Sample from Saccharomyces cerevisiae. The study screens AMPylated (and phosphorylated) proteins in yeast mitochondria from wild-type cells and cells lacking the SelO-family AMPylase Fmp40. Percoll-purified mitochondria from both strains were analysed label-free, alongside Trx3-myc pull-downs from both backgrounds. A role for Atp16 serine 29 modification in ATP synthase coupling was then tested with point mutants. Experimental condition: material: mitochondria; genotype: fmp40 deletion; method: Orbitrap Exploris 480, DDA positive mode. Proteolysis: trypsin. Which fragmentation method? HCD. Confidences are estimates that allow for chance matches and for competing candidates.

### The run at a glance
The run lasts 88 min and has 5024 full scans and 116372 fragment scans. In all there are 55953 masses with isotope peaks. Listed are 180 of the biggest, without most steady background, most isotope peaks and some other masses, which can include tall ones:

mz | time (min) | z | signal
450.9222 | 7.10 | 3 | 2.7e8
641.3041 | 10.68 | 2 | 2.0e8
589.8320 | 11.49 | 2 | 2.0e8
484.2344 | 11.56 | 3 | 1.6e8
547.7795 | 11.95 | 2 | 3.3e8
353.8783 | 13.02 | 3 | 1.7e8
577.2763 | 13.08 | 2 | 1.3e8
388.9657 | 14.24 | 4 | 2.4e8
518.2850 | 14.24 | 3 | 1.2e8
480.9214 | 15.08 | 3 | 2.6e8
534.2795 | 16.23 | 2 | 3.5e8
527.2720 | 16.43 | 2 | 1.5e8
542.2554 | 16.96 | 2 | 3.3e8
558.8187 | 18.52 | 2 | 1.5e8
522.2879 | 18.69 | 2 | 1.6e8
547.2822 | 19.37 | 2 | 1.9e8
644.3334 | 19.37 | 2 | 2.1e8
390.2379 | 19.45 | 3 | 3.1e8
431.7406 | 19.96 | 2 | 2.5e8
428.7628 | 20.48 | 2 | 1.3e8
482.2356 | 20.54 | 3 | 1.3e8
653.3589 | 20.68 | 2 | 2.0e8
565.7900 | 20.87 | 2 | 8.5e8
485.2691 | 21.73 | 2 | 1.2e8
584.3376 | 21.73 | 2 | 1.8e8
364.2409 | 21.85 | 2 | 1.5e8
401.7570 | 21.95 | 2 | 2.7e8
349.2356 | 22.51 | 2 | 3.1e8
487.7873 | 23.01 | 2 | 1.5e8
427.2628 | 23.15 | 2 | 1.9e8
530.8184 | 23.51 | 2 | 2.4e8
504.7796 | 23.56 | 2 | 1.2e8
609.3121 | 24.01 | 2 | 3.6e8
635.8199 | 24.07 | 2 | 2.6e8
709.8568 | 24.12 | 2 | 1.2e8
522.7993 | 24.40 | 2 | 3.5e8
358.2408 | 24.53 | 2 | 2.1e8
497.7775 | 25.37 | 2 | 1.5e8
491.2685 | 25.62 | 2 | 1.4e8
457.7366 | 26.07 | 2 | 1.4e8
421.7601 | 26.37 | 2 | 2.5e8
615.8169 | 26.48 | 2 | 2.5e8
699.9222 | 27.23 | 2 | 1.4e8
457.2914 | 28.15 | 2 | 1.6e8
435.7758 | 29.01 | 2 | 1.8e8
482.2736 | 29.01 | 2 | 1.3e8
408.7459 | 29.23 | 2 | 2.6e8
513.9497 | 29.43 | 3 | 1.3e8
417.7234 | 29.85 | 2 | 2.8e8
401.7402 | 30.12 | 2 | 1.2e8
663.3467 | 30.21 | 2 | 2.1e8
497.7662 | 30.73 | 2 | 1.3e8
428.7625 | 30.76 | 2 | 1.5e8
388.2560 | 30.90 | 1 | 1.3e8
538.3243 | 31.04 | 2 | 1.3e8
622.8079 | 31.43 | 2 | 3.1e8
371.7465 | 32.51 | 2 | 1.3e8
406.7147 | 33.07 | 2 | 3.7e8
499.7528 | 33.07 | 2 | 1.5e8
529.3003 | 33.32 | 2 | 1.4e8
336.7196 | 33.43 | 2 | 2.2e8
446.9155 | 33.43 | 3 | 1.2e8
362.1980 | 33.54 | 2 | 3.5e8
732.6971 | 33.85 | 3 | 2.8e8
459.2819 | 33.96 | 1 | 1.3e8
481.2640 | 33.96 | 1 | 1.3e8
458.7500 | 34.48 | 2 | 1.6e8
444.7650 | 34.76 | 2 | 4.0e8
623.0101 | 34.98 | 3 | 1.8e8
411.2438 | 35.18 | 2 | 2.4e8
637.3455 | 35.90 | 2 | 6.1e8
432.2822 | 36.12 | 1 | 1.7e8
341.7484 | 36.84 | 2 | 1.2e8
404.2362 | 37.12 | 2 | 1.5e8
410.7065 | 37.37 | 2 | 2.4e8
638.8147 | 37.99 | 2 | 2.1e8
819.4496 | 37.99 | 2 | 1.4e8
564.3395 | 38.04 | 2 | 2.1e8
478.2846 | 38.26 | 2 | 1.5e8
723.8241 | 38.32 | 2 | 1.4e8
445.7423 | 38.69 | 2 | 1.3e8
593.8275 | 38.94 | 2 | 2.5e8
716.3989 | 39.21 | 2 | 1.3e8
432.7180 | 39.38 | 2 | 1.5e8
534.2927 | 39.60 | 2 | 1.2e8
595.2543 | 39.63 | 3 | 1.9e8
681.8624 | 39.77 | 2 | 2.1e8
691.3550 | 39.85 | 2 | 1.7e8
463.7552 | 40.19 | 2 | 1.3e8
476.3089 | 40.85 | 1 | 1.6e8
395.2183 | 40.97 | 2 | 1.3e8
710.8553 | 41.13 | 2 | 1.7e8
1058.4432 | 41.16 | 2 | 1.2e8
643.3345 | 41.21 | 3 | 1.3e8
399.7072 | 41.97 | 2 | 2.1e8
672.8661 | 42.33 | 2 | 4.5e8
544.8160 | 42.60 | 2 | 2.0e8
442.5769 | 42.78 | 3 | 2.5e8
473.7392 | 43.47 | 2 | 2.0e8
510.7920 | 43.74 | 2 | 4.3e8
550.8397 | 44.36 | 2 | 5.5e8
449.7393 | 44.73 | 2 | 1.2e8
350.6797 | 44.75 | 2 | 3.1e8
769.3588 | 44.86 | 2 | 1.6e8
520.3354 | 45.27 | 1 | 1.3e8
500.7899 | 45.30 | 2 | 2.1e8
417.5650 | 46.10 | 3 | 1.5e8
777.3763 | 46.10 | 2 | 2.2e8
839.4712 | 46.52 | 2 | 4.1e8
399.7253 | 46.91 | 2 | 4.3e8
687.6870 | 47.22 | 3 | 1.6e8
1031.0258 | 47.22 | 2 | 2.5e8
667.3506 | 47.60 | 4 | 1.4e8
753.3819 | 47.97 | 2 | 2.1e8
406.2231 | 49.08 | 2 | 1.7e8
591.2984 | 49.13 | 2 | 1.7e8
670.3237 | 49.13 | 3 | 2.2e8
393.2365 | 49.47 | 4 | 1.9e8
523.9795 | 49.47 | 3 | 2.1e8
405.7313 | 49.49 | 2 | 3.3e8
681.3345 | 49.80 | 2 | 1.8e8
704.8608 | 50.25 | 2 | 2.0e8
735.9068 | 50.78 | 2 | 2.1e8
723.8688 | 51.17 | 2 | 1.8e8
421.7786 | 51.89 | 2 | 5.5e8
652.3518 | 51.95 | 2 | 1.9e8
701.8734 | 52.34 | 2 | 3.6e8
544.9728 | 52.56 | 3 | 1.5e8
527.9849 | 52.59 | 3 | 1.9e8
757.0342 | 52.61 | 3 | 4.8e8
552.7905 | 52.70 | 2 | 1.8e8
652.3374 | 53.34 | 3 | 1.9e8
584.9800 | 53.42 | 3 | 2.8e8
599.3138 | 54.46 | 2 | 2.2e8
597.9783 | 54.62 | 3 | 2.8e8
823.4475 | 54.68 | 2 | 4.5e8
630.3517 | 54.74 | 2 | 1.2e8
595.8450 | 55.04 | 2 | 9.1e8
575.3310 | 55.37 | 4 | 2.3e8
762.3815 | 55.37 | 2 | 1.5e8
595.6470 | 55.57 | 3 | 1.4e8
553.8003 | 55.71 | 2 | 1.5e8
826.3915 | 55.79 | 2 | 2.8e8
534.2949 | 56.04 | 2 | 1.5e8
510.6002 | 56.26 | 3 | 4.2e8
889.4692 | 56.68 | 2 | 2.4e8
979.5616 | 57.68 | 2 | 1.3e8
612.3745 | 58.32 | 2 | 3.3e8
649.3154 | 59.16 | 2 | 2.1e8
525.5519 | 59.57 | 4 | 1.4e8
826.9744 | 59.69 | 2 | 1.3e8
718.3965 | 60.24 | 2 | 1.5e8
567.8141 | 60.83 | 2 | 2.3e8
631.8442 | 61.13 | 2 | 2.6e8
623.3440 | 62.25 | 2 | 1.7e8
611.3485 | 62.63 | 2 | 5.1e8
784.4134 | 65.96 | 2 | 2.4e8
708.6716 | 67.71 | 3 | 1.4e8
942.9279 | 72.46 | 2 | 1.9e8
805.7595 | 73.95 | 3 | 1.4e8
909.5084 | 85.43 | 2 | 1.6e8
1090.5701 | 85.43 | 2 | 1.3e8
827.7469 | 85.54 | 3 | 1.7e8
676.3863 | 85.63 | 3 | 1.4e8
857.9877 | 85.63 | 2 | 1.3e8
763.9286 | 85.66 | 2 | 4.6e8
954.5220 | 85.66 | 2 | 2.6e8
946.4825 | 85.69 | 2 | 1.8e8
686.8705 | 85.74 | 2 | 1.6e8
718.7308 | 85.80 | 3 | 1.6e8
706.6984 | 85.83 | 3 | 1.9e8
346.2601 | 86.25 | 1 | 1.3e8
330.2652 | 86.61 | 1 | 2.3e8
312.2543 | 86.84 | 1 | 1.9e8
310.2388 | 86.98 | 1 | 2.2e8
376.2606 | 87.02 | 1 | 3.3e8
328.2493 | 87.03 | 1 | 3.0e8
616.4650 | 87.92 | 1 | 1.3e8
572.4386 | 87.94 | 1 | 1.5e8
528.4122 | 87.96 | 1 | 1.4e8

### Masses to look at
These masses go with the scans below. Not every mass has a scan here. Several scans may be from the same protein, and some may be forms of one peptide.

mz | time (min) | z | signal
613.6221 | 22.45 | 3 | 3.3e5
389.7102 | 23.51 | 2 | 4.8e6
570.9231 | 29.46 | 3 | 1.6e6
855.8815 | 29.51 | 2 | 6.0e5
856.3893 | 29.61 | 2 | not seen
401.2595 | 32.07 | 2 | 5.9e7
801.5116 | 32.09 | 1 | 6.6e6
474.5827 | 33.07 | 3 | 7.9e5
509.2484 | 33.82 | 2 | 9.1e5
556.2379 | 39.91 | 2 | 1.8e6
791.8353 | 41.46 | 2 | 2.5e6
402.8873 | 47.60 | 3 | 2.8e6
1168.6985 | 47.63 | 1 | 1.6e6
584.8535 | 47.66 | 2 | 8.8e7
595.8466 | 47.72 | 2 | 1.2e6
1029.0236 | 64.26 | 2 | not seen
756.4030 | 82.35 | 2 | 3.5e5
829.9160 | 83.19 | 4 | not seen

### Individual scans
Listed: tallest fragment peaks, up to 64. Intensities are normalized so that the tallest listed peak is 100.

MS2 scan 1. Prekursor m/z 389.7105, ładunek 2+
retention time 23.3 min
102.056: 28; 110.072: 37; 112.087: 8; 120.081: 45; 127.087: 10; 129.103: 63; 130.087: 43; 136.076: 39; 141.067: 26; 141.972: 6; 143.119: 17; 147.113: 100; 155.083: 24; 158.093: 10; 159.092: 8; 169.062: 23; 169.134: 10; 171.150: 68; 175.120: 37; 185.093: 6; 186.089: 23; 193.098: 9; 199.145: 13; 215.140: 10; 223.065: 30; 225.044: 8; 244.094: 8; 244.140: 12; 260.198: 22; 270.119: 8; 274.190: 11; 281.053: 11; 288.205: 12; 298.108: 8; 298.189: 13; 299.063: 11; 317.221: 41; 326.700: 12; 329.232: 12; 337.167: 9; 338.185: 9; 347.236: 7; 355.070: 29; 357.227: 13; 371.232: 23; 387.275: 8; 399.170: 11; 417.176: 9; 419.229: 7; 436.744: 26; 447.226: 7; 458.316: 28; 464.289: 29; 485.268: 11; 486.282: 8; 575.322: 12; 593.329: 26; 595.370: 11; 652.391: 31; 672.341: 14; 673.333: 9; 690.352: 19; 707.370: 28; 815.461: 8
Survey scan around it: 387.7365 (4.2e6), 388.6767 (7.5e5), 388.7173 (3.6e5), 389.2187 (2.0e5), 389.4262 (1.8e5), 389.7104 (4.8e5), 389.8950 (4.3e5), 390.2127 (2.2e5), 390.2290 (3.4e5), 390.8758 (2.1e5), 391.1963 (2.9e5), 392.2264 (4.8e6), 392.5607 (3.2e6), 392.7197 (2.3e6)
Annotated peaks: {"147.11": "y1", "260.20": "y2", "317.22": "y3", "464.29": "y4", "593.33": "y5", "707.37": "y6", "186.09": "b2", "129.10": "y1-H2O", "130.09": "y1-NH3", "575.32": "y5-H2O", "690.35": "y6-NH3", "169.06": "b2-NH3", "298.11": "b3-NH3", "158.09": "a2", "447.23": "int EFGI", "102.06": "imm E", "120.08": "imm F"}
Suggested sequence: ANEFGIK (confidence 0.99)
From: Prohibitin-1 (PHB1, P40961)

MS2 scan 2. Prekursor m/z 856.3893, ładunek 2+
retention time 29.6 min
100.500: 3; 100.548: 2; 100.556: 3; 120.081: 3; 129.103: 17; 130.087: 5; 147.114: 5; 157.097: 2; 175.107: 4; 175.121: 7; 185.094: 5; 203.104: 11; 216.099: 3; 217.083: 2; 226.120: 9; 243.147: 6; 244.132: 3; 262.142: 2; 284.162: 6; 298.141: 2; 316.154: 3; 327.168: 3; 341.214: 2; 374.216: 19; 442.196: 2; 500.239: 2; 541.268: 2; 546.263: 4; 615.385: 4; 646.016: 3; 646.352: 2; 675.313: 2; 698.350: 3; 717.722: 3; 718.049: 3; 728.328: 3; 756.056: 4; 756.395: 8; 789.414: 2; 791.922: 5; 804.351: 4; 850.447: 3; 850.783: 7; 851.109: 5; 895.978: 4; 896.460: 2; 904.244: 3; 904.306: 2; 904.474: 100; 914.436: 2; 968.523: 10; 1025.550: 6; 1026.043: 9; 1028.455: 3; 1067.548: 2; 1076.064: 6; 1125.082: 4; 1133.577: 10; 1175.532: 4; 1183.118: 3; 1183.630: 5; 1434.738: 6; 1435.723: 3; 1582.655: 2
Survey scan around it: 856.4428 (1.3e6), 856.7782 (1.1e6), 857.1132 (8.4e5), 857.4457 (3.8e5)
Annotated peaks: {"147.11": "y1", "262.14": "y2", "698.35": "y6", "1028.46": "y9", "1175.53": "y10", "1582.66": "y13", "244.13": "b2", "129.10": "y1-H2O", "130.09": "y1-NH3", "226.12": "b2-H2O", "120.08": "imm F"}
Suggested sequence: KDYEFDQSTTSFDK isolated at M+1 (confidence 0.85)
From: Medium-chain fatty acid ethyl ester synthase/esterase 2 (EHT1, P38295)

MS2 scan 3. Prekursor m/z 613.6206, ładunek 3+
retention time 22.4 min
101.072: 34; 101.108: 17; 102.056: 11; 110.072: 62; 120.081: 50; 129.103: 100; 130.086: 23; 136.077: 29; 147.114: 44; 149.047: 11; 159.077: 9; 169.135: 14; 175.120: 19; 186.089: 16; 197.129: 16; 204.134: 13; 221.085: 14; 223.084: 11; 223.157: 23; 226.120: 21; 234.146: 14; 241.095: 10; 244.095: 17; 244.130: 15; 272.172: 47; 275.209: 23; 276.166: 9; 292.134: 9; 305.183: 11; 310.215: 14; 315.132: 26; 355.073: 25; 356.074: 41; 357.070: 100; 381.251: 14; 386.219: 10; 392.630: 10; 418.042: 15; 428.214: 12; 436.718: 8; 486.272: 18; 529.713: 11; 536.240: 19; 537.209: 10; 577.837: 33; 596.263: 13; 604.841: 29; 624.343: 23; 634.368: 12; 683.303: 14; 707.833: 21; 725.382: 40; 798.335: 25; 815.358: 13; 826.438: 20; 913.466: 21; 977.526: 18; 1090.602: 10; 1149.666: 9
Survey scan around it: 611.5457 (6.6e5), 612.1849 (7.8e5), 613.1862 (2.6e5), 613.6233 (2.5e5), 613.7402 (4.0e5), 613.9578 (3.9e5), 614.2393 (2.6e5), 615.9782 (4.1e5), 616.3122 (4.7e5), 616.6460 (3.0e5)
Annotated peaks: {"147.11": "y1", "275.21": "y2", "624.34": "y5", "725.38": "y6", "826.44": "y7", "913.47": "y8", "244.13": "b2", "536.24": "b4", "683.30": "b5", "798.34": "b6", "129.10": "y1-H2O", "130.09": "y1-NH3", "707.83": "y12-H2O²⁺", "226.12": "b2-H2O", "101.11": "a1", "101.07": "imm Q", "102.06": "imm E", "120.08": "imm F", "136.08": "imm Y"}
Suggested sequence: KDYEFDQSTTSFDKK (confidence 0.99)
From: Medium-chain fatty acid ethyl ester synthase/esterase 2 (EHT1, P38295)

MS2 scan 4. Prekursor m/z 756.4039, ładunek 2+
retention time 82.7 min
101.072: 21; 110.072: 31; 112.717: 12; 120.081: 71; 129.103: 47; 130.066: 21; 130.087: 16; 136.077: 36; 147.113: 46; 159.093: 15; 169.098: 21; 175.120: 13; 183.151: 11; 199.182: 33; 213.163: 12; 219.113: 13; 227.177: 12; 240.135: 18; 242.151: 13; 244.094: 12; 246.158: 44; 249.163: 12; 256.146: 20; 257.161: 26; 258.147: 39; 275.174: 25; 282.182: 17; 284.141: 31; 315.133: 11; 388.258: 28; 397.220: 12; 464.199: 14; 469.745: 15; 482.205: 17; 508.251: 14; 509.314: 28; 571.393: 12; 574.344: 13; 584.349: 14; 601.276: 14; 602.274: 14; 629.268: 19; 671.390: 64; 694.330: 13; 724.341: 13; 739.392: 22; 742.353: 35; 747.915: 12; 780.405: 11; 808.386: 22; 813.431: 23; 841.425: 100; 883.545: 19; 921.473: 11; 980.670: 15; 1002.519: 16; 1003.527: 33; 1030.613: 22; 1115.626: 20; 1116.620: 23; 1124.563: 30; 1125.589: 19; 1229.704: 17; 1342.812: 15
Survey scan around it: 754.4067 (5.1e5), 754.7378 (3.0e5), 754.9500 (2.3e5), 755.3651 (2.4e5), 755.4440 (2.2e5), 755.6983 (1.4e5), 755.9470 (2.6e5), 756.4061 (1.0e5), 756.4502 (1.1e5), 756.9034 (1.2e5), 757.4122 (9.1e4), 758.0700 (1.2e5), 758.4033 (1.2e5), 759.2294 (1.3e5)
Annotated peaks: {"147.11": "y1", "275.17": "y2", "388.26": "y3", "574.34": "y4", "671.39": "y5", "883.55": "y7", "1030.61": "y8", "584.35": "y9²⁺", "244.09": "b3", "482.21": "b5", "629.27": "b6", "315.13": "b6²⁺", "742.35": "b7", "841.43": "b8", "469.75": "b9²⁺", "1124.56": "b10", "129.10": "y1-H2O", "130.09": "y1-NH3", "257.16": "y2-H2O", "258.15": "y2-NH3", "464.20": "b5-H2O", "724.34": "b7-H2O", "601.28": "a6", "813.43": "a8", "213.16": "int LV", "242.15": "int LQ", "256.15": "int PW-CO", "284.14": "int PW", "101.07": "imm Q", "110.07": "imm H", "120.08": "imm F", "159.09": "imm W"}
Suggested sequence: GEGTHFLVPWLQK (confidence 0.99)
From: Prohibitin-1 (PHB1, P40961)

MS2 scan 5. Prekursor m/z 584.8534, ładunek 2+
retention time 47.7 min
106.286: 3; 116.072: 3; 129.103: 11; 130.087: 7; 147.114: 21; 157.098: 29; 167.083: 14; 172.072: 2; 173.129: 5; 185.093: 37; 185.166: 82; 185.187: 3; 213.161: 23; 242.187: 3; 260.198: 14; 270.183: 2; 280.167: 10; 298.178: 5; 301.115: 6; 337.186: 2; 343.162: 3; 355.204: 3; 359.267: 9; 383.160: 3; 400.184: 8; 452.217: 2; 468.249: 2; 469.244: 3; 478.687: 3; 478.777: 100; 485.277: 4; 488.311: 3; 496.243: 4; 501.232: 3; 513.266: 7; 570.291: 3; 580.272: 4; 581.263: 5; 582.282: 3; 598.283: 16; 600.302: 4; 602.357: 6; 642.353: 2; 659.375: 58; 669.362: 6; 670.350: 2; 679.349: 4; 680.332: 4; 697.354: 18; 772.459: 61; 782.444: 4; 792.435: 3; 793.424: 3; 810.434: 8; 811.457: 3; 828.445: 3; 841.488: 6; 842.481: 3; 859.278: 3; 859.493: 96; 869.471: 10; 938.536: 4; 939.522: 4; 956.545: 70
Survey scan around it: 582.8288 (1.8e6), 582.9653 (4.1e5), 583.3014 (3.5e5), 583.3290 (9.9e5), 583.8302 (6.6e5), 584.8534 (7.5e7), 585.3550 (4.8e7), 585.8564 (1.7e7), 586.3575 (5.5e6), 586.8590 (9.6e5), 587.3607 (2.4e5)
Annotated peaks: {"147.11": "y1", "260.20": "y2", "359.27": "y3", "488.31": "y4", "602.36": "y5", "659.38": "y6", "772.46": "y7", "859.49": "y8", "956.55": "y9", "478.78": "y9²⁺", "213.16": "b2", "810.43": "b8", "129.10": "y1-H2O", "130.09": "y1-NH3", "242.19": "y2-H2O", "642.35": "y6-NH3", "841.49": "y8-H2O", "938.54": "y9-H2O", "939.52": "y9-NH3", "792.44": "b8-H2O", "185.17": "a2", "782.44": "a8", "157.10": "int PS-CO", "167.08": "int PS-H2O", "172.07": "int GN", "185.09": "int PS", "280.17": "int LPS-H2O", "298.18": "int LPS", "301.12": "int GNE", "343.16": "int NEV", "400.18": "int GNEV", "469.24": "int PSIGN", "598.28": "int PSIGNE"}
Suggested sequence: VLPSIGNEVLK (confidence 0.99)
From: Prohibitin-1 (PHB1, P40961)

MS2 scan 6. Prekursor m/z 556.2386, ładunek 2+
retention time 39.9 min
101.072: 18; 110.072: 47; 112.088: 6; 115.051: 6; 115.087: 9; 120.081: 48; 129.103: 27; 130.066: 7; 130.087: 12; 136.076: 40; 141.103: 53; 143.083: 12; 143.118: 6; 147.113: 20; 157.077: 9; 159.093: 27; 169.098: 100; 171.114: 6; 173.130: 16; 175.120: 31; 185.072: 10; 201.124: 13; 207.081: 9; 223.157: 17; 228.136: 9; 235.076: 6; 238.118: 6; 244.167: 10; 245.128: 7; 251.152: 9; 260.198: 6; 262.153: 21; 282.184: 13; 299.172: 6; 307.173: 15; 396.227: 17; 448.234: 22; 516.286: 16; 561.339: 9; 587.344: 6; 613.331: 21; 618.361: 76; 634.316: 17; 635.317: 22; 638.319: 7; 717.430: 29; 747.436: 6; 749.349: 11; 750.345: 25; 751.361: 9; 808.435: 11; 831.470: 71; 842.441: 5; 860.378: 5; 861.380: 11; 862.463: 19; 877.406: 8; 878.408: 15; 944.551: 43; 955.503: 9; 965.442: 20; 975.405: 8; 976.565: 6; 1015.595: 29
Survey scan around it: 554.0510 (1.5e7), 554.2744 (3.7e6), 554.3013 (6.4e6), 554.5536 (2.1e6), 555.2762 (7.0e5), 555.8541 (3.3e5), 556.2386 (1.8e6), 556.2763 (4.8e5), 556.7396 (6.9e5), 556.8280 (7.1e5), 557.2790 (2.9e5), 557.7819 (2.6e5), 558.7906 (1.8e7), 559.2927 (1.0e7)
Annotated peaks: {"175.12": "y1", "262.15": "y2", "448.23": "y3", "634.32": "y4", "749.35": "y5", "877.41": "y6", "235.08": "b2", "245.13": "y2-NH3", "860.38": "y6-NH3", "207.08": "a2", "101.07": "imm Q", "112.09": "imm R-NH3", "159.09": "imm W"}
Suggested sequence: M[+15.9949]SQDWWSR (confidence 0.90)
From: Medium-chain fatty acid ethyl ester synthase/esterase 2 (EHT1, P38295)

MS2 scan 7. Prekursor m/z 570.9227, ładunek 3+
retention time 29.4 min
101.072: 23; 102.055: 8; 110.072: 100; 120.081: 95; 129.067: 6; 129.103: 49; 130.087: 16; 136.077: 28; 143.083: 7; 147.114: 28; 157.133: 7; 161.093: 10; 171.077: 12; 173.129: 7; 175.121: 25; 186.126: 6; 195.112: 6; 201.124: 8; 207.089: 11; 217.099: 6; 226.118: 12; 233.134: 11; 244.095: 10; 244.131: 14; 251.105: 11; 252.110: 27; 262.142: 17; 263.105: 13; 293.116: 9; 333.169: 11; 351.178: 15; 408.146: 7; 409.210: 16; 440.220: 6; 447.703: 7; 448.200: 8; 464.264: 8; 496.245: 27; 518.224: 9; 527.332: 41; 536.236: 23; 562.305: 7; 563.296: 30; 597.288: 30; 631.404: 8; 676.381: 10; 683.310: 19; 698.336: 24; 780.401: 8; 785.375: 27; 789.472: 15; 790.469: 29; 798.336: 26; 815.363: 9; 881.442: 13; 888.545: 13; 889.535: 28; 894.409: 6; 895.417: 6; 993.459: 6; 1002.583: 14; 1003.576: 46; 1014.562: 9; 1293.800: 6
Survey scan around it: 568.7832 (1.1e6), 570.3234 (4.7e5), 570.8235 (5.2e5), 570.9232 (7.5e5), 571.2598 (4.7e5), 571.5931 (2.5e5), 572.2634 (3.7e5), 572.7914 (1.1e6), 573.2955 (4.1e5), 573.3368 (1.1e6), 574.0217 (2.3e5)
Compared with scan 3, the neutral mass is about 128.09 Da lighter. Recurring here: scan 3's b2, b4, b5, b6 and y1. Moved by the same mass: that scan's y5 to 496.25 (y4 here), y6 to 597.29 (y5 here), y7 to 698.34 (y6 here), y8 to 785.38 (y7 here).
Annotated peaks: {"147.11": "y1", "262.14": "y2", "409.21": "y3", "496.25": "y4", "597.29": "y5", "698.34": "y6", "785.38": "y7", "244.13": "b2", "536.24": "b4", "683.31": "b5", "798.34": "b6", "129.10": "y1-H2O", "130.09": "y1-NH3", "895.42": "y8-H2O", "226.12": "b2-H2O", "518.22": "b4-H2O", "408.15": "int DYE", "101.07": "imm Q", "102.06": "imm E", "120.08": "imm F", "136.08": "imm Y"}
Suggested sequence: KDYEFDQSTTSFDK (confidence 0.99)
From: Medium-chain fatty acid ethyl ester synthase/esterase 2 (EHT1, P38295)

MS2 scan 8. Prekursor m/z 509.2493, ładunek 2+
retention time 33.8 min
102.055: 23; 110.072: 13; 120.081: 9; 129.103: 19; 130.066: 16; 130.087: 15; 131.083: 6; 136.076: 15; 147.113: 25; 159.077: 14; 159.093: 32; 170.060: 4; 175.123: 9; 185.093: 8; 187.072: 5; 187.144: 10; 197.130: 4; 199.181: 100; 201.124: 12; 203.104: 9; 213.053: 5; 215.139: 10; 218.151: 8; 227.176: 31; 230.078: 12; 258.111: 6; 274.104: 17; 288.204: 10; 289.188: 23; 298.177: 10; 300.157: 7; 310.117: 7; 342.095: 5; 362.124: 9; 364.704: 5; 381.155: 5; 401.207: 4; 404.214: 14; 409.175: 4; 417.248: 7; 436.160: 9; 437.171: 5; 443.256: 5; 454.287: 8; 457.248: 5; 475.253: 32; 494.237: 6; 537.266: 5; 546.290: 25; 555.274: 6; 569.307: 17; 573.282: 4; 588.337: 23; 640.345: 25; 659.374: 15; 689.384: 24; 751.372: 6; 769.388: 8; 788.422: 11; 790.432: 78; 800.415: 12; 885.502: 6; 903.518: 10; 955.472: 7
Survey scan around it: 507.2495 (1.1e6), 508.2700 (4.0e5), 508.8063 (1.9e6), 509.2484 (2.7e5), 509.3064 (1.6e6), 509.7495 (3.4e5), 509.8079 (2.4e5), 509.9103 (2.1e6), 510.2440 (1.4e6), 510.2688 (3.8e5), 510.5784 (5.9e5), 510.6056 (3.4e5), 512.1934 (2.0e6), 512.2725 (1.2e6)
Annotated peaks: {"288.20": "y2", "417.25": "y3", "546.29": "y4", "659.37": "y5", "788.42": "y6", "230.08": "b2", "213.05": "b2-NH3", "342.10": "b3-NH3", "102.06": "imm E"}
Suggested sequence: DNELEELR (confidence 0.90)
From: Medium-chain fatty acid ethyl ester synthase/esterase 2 (EHT1, P38295)

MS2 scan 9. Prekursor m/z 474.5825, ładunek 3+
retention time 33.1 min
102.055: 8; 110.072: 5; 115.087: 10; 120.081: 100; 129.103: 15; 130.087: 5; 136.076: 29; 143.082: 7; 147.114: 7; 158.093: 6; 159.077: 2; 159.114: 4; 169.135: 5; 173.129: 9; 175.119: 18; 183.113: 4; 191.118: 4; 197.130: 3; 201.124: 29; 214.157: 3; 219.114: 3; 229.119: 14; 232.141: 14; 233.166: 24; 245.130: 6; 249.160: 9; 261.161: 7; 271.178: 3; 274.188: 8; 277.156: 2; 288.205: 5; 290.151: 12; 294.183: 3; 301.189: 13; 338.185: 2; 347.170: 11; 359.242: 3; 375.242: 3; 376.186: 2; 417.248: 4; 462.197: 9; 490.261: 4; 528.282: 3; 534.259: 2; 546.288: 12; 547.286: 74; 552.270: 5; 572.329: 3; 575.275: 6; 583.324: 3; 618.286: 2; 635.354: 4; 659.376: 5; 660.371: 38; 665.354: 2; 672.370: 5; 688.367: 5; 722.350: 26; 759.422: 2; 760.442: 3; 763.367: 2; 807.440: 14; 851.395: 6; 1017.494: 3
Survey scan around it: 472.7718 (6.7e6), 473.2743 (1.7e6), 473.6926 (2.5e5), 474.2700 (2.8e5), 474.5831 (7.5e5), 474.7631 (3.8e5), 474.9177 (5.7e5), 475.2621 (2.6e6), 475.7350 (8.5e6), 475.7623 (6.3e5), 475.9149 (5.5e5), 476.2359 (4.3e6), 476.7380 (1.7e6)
Relative to scan 8, this peptide measures about 404.24 Da heavier. Shared peaks include that scan's y2, y3, y4 and y5.
Annotated peaks: {"175.12": "y1", "288.21": "y2", "417.25": "y3", "546.29": "y4", "659.38": "y5", "1017.49": "y8", "277.16": "b2", "763.37": "b6", "158.09": "y1-NH3", "271.18": "y2-NH3", "528.28": "y4-H2O", "249.16": "a2", "102.06": "imm E", "136.08": "imm Y"}
Suggested sequence: YLKDNELEELR (confidence 0.99)
From: Medium-chain fatty acid ethyl ester synthase/esterase 2 (EHT1, P38295)

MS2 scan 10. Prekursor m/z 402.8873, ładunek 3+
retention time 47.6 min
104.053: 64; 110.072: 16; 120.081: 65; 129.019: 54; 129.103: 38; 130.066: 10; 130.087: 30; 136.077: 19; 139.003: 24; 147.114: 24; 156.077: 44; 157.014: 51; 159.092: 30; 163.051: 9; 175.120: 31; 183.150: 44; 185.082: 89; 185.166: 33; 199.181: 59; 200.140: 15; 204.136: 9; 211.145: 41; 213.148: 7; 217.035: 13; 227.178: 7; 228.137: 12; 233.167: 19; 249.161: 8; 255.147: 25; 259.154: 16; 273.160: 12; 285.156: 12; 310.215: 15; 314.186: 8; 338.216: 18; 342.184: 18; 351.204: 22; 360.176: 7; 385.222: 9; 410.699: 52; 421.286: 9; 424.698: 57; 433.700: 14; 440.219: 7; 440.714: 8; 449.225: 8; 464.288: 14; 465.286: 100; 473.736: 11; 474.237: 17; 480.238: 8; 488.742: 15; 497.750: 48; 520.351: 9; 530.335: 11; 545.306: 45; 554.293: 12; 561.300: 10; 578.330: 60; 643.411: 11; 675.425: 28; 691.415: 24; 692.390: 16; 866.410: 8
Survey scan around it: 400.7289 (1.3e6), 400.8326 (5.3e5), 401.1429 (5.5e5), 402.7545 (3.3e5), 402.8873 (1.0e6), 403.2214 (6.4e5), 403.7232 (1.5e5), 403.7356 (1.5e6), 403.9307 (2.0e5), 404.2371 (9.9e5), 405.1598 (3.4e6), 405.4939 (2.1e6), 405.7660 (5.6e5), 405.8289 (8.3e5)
Annotated peaks: {"147.11": "y1", "449.23": "y8²⁺", "497.75": "y9²⁺", "554.29": "y10²⁺", "310.22": "b3", "129.10": "y1-H2O", "130.09": "y1-NH3", "440.22": "y8-H2O²⁺", "440.71": "y8-NH3²⁺", "488.74": "y9-H2O²⁺", "185.17": "a2"}
Suggested sequence: VLPSIGNEVLK and a calcium ion in place of two protons (+37.947 Da), position not fixed by the fragments (confidence 0.40)
From: Prohibitin-1 (PHB1, P40961), if the peptide is right

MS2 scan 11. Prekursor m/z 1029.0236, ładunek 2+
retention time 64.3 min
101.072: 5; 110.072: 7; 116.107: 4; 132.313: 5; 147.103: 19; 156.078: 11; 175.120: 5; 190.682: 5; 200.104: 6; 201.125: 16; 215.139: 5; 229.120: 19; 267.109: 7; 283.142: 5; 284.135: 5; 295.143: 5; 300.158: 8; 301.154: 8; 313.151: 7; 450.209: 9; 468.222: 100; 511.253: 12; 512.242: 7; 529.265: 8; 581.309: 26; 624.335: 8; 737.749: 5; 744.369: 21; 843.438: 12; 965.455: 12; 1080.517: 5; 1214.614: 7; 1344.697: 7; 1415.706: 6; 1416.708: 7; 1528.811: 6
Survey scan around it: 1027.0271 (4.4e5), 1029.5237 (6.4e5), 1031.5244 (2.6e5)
Annotated peaks: {"156.08": "y1", "284.14": "y2", "468.22": "y4", "581.31": "y5", "744.37": "y6", "843.44": "y7", "1415.71": "y13", "1528.81": "y14", "229.12": "b2", "300.16": "b3", "529.27": "b5", "1214.61": "b12", "267.11": "y2-NH3", "450.21": "y4-H2O", "511.25": "b5-H2O", "512.24": "b5-NH3", "624.34": "b6-H2O", "201.13": "a2", "200.10": "int AQ", "215.14": "int TL", "283.14": "int AQT-H2O", "295.14": "int PSQ-H2O", "301.15": "int AQT", "313.15": "int PSQ", "101.07": "imm Q", "110.07": "imm H", "1416.71": "y13+i"}
Suggested sequence: DIAQTLANSSNVVYLPSQH (confidence 0.99)
From: Prohibitin-1 (PHB1, P40961)

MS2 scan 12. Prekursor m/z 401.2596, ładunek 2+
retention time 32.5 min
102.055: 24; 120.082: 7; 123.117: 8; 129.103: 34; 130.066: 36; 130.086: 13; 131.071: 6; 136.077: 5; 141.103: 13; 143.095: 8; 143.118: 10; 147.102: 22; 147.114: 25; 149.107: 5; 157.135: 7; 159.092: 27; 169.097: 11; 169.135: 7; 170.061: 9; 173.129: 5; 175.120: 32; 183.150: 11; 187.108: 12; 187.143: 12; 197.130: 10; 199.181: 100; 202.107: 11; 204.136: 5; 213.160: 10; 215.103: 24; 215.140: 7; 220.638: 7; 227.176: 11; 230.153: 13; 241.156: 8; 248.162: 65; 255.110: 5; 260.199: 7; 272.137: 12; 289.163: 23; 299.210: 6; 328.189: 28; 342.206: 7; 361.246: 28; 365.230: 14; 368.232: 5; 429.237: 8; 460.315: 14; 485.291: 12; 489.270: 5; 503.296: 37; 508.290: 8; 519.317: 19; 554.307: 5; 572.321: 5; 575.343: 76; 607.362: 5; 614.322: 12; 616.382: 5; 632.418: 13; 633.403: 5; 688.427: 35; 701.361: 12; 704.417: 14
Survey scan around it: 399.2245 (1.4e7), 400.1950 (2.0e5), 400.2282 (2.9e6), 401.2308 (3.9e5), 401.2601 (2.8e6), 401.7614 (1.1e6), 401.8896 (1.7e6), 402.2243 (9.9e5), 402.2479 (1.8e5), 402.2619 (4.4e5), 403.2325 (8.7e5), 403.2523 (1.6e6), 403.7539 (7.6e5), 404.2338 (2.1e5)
Annotated peaks: {"147.11": "y1", "248.16": "y2", "361.25": "y3", "460.32": "y4", "575.34": "y5", "688.43": "y6", "227.18": "b2", "342.21": "b3", "129.10": "y1-H2O", "130.09": "y1-NH3", "230.15": "y2-H2O", "199.18": "a2", "328.19": "int IDV", "429.24": "int DVIT"}
Suggested sequence: LIDVITK (confidence 0.98)
From: Prohibitin-1 (PHB1, P40961) (or a close relative)

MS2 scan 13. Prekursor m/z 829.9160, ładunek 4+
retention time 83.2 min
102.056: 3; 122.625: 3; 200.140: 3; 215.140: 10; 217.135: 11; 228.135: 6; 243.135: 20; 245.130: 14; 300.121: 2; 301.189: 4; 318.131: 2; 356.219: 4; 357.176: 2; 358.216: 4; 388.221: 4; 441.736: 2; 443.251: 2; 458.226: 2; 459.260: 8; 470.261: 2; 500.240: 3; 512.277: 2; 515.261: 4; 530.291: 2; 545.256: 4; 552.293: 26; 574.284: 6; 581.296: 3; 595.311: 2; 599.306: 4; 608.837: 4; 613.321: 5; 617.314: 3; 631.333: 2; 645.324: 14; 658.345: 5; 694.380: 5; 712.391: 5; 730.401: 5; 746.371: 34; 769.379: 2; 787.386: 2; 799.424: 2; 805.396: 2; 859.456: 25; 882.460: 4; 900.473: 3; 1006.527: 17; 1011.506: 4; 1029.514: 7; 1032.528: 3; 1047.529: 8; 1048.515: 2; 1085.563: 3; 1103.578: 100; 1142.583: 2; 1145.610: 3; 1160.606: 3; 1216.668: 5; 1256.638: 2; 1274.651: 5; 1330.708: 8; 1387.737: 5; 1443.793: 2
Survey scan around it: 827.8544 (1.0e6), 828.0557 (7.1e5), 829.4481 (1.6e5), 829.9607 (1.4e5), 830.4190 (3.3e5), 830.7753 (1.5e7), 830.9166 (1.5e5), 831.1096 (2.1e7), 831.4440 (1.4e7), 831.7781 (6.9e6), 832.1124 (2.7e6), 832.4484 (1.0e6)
Annotated peaks: no assignments
Suggested sequence: not identified

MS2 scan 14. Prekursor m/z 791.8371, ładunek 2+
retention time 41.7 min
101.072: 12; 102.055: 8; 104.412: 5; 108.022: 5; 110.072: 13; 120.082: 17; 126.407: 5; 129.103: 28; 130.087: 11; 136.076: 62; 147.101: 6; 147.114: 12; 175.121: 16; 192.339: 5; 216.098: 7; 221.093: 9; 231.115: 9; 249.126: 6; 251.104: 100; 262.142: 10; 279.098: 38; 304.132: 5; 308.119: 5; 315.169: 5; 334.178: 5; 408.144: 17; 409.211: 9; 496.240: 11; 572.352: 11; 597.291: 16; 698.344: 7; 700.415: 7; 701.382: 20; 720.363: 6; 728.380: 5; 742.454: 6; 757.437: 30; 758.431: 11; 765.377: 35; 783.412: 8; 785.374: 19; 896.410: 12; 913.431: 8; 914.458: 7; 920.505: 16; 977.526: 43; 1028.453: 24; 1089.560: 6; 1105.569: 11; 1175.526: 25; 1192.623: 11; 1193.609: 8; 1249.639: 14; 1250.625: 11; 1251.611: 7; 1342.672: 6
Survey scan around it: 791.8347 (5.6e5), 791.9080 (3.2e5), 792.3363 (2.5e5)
Against scan 7, this peptide measures about 128.09 Da lighter. Shared peaks include that scan's y1, y2, y3, y4, y5, y6 and y7. Shifted by that mass: scan 7's b4 to 408.14 (b3 here).
Annotated peaks: {"147.11": "y1", "262.14": "y2", "409.21": "y3", "496.24": "y4", "597.29": "y5", "698.34": "y6", "785.37": "y7", "913.43": "y8", "1028.45": "y9", "1175.53": "y10", "279.10": "b2", "408.14": "b3", "129.10": "y1-H2O", "130.09": "y1-NH3", "896.41": "y8-NH3", "251.10": "a2", "216.10": "int QS", "101.07": "imm Q", "102.06": "imm E", "120.08": "imm F", "136.08": "imm Y"}
Suggested sequence: DYEFDQSTTSFDK (confidence 0.99)
From: Medium-chain fatty acid ethyl ester synthase/esterase 2 (EHT1, P38295)

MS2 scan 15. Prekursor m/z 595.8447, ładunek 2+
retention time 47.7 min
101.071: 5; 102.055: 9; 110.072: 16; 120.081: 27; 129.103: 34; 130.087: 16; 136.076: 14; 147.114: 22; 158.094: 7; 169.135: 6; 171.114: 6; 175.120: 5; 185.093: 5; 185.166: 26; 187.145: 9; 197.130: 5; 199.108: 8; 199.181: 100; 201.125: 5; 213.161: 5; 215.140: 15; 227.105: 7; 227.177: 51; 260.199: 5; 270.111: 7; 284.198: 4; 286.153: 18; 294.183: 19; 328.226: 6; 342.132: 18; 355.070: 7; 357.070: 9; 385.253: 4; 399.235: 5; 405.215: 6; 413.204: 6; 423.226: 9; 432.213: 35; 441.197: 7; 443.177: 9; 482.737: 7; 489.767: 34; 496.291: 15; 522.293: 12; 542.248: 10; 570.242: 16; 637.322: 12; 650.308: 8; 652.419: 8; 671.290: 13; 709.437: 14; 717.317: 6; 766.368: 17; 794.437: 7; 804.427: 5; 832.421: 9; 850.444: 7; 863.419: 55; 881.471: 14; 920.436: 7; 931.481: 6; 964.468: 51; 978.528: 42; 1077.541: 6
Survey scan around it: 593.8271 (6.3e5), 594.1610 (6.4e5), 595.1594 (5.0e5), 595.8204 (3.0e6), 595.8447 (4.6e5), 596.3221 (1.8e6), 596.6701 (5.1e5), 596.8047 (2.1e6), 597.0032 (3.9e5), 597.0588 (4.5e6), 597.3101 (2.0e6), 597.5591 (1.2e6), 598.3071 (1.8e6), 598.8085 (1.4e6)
Compared with scan 5, this peptide measures about 21.98 Da heavier. Shared peaks include that scan's b2, y1 and y2. Moved by the same mass, divided by the ion's charge: that scan's b8 to 832.42, y7 to 794.44, y8 to 881.47, y9 to 978.53, y9²⁺ to 489.77.
Annotated peaks: {"147.11": "y1", "260.20": "y2", "794.44": "y7", "881.47": "y8", "978.53": "y9", "489.77": "y9²⁺", "213.16": "b2", "832.42": "b8", "931.48": "b9", "129.10": "y1-H2O", "130.09": "y1-NH3", "185.17": "a2", "804.43": "a8"}
Suggested sequence: VLPSIGNEVLK + a sodium ion in place of a proton (+21.982 Da) (site open) (confidence 0.90)
From: Prohibitin-1 (PHB1, P40961)

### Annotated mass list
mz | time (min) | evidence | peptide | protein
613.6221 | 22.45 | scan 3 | KDYEFDQSTTSFDKK | EHT1
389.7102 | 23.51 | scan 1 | ANEFGIK | PHB1
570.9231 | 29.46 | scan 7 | KDYEFDQSTTSFDK | EHT1
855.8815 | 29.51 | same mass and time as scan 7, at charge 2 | KDYEFDQSTTSFDK | EHT1
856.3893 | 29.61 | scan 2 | KDYEFDQSTTSFDK isolated at M+1 | EHT1
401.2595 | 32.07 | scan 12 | LIDVITK | PHB1 (or a close relative)
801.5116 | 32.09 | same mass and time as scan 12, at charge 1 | LIDVITK | PHB1 (or a close relative)
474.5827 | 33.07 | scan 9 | YLKDNELEELR | EHT1
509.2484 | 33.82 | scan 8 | DNELEELR | EHT1
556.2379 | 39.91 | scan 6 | M[+15.9949]SQDWWSR | EHT1
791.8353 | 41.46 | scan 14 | DYEFDQSTTSFDK | EHT1
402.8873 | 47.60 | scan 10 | VLPSIGNEVLK with a calcium ion in place of two protons (+37.947 Da); the site is not settled (only a guess) | PHB1, if the peptide is right
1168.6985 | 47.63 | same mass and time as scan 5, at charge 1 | VLPSIGNEVLK | PHB1
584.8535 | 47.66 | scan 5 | VLPSIGNEVLK | PHB1
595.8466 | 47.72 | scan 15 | VLPSIGNEVLK, carrying a sodium ion in place of a proton (+21.982 Da) at an undetermined site | PHB1
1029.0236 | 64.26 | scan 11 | DIAQTLANSSNVVYLPSQH | PHB1
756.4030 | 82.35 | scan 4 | GEGTHFLVPWLQK | PHB1
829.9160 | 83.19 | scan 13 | unassigned | -

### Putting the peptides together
- Scans 1, 4, 5, 11, 12 and 15: 5 peptides of Prohibitin-1 (PHB1, P40961). These scans cover residues 7-13, 53-65, 120-130, 160-166 and 248-266 of its 287 residues. 1 of the peptides could also come from a close relative. Scan 10 may belong here too.
- Scans 2, 3, 6, 7, 8, 9 and 14: 6 peptides of Medium-chain fatty acid ethyl ester synthase/esterase 2 (EHT1, P38295). These scans cover residues 114-128, 151-161 and 285-292 of its 451 residues.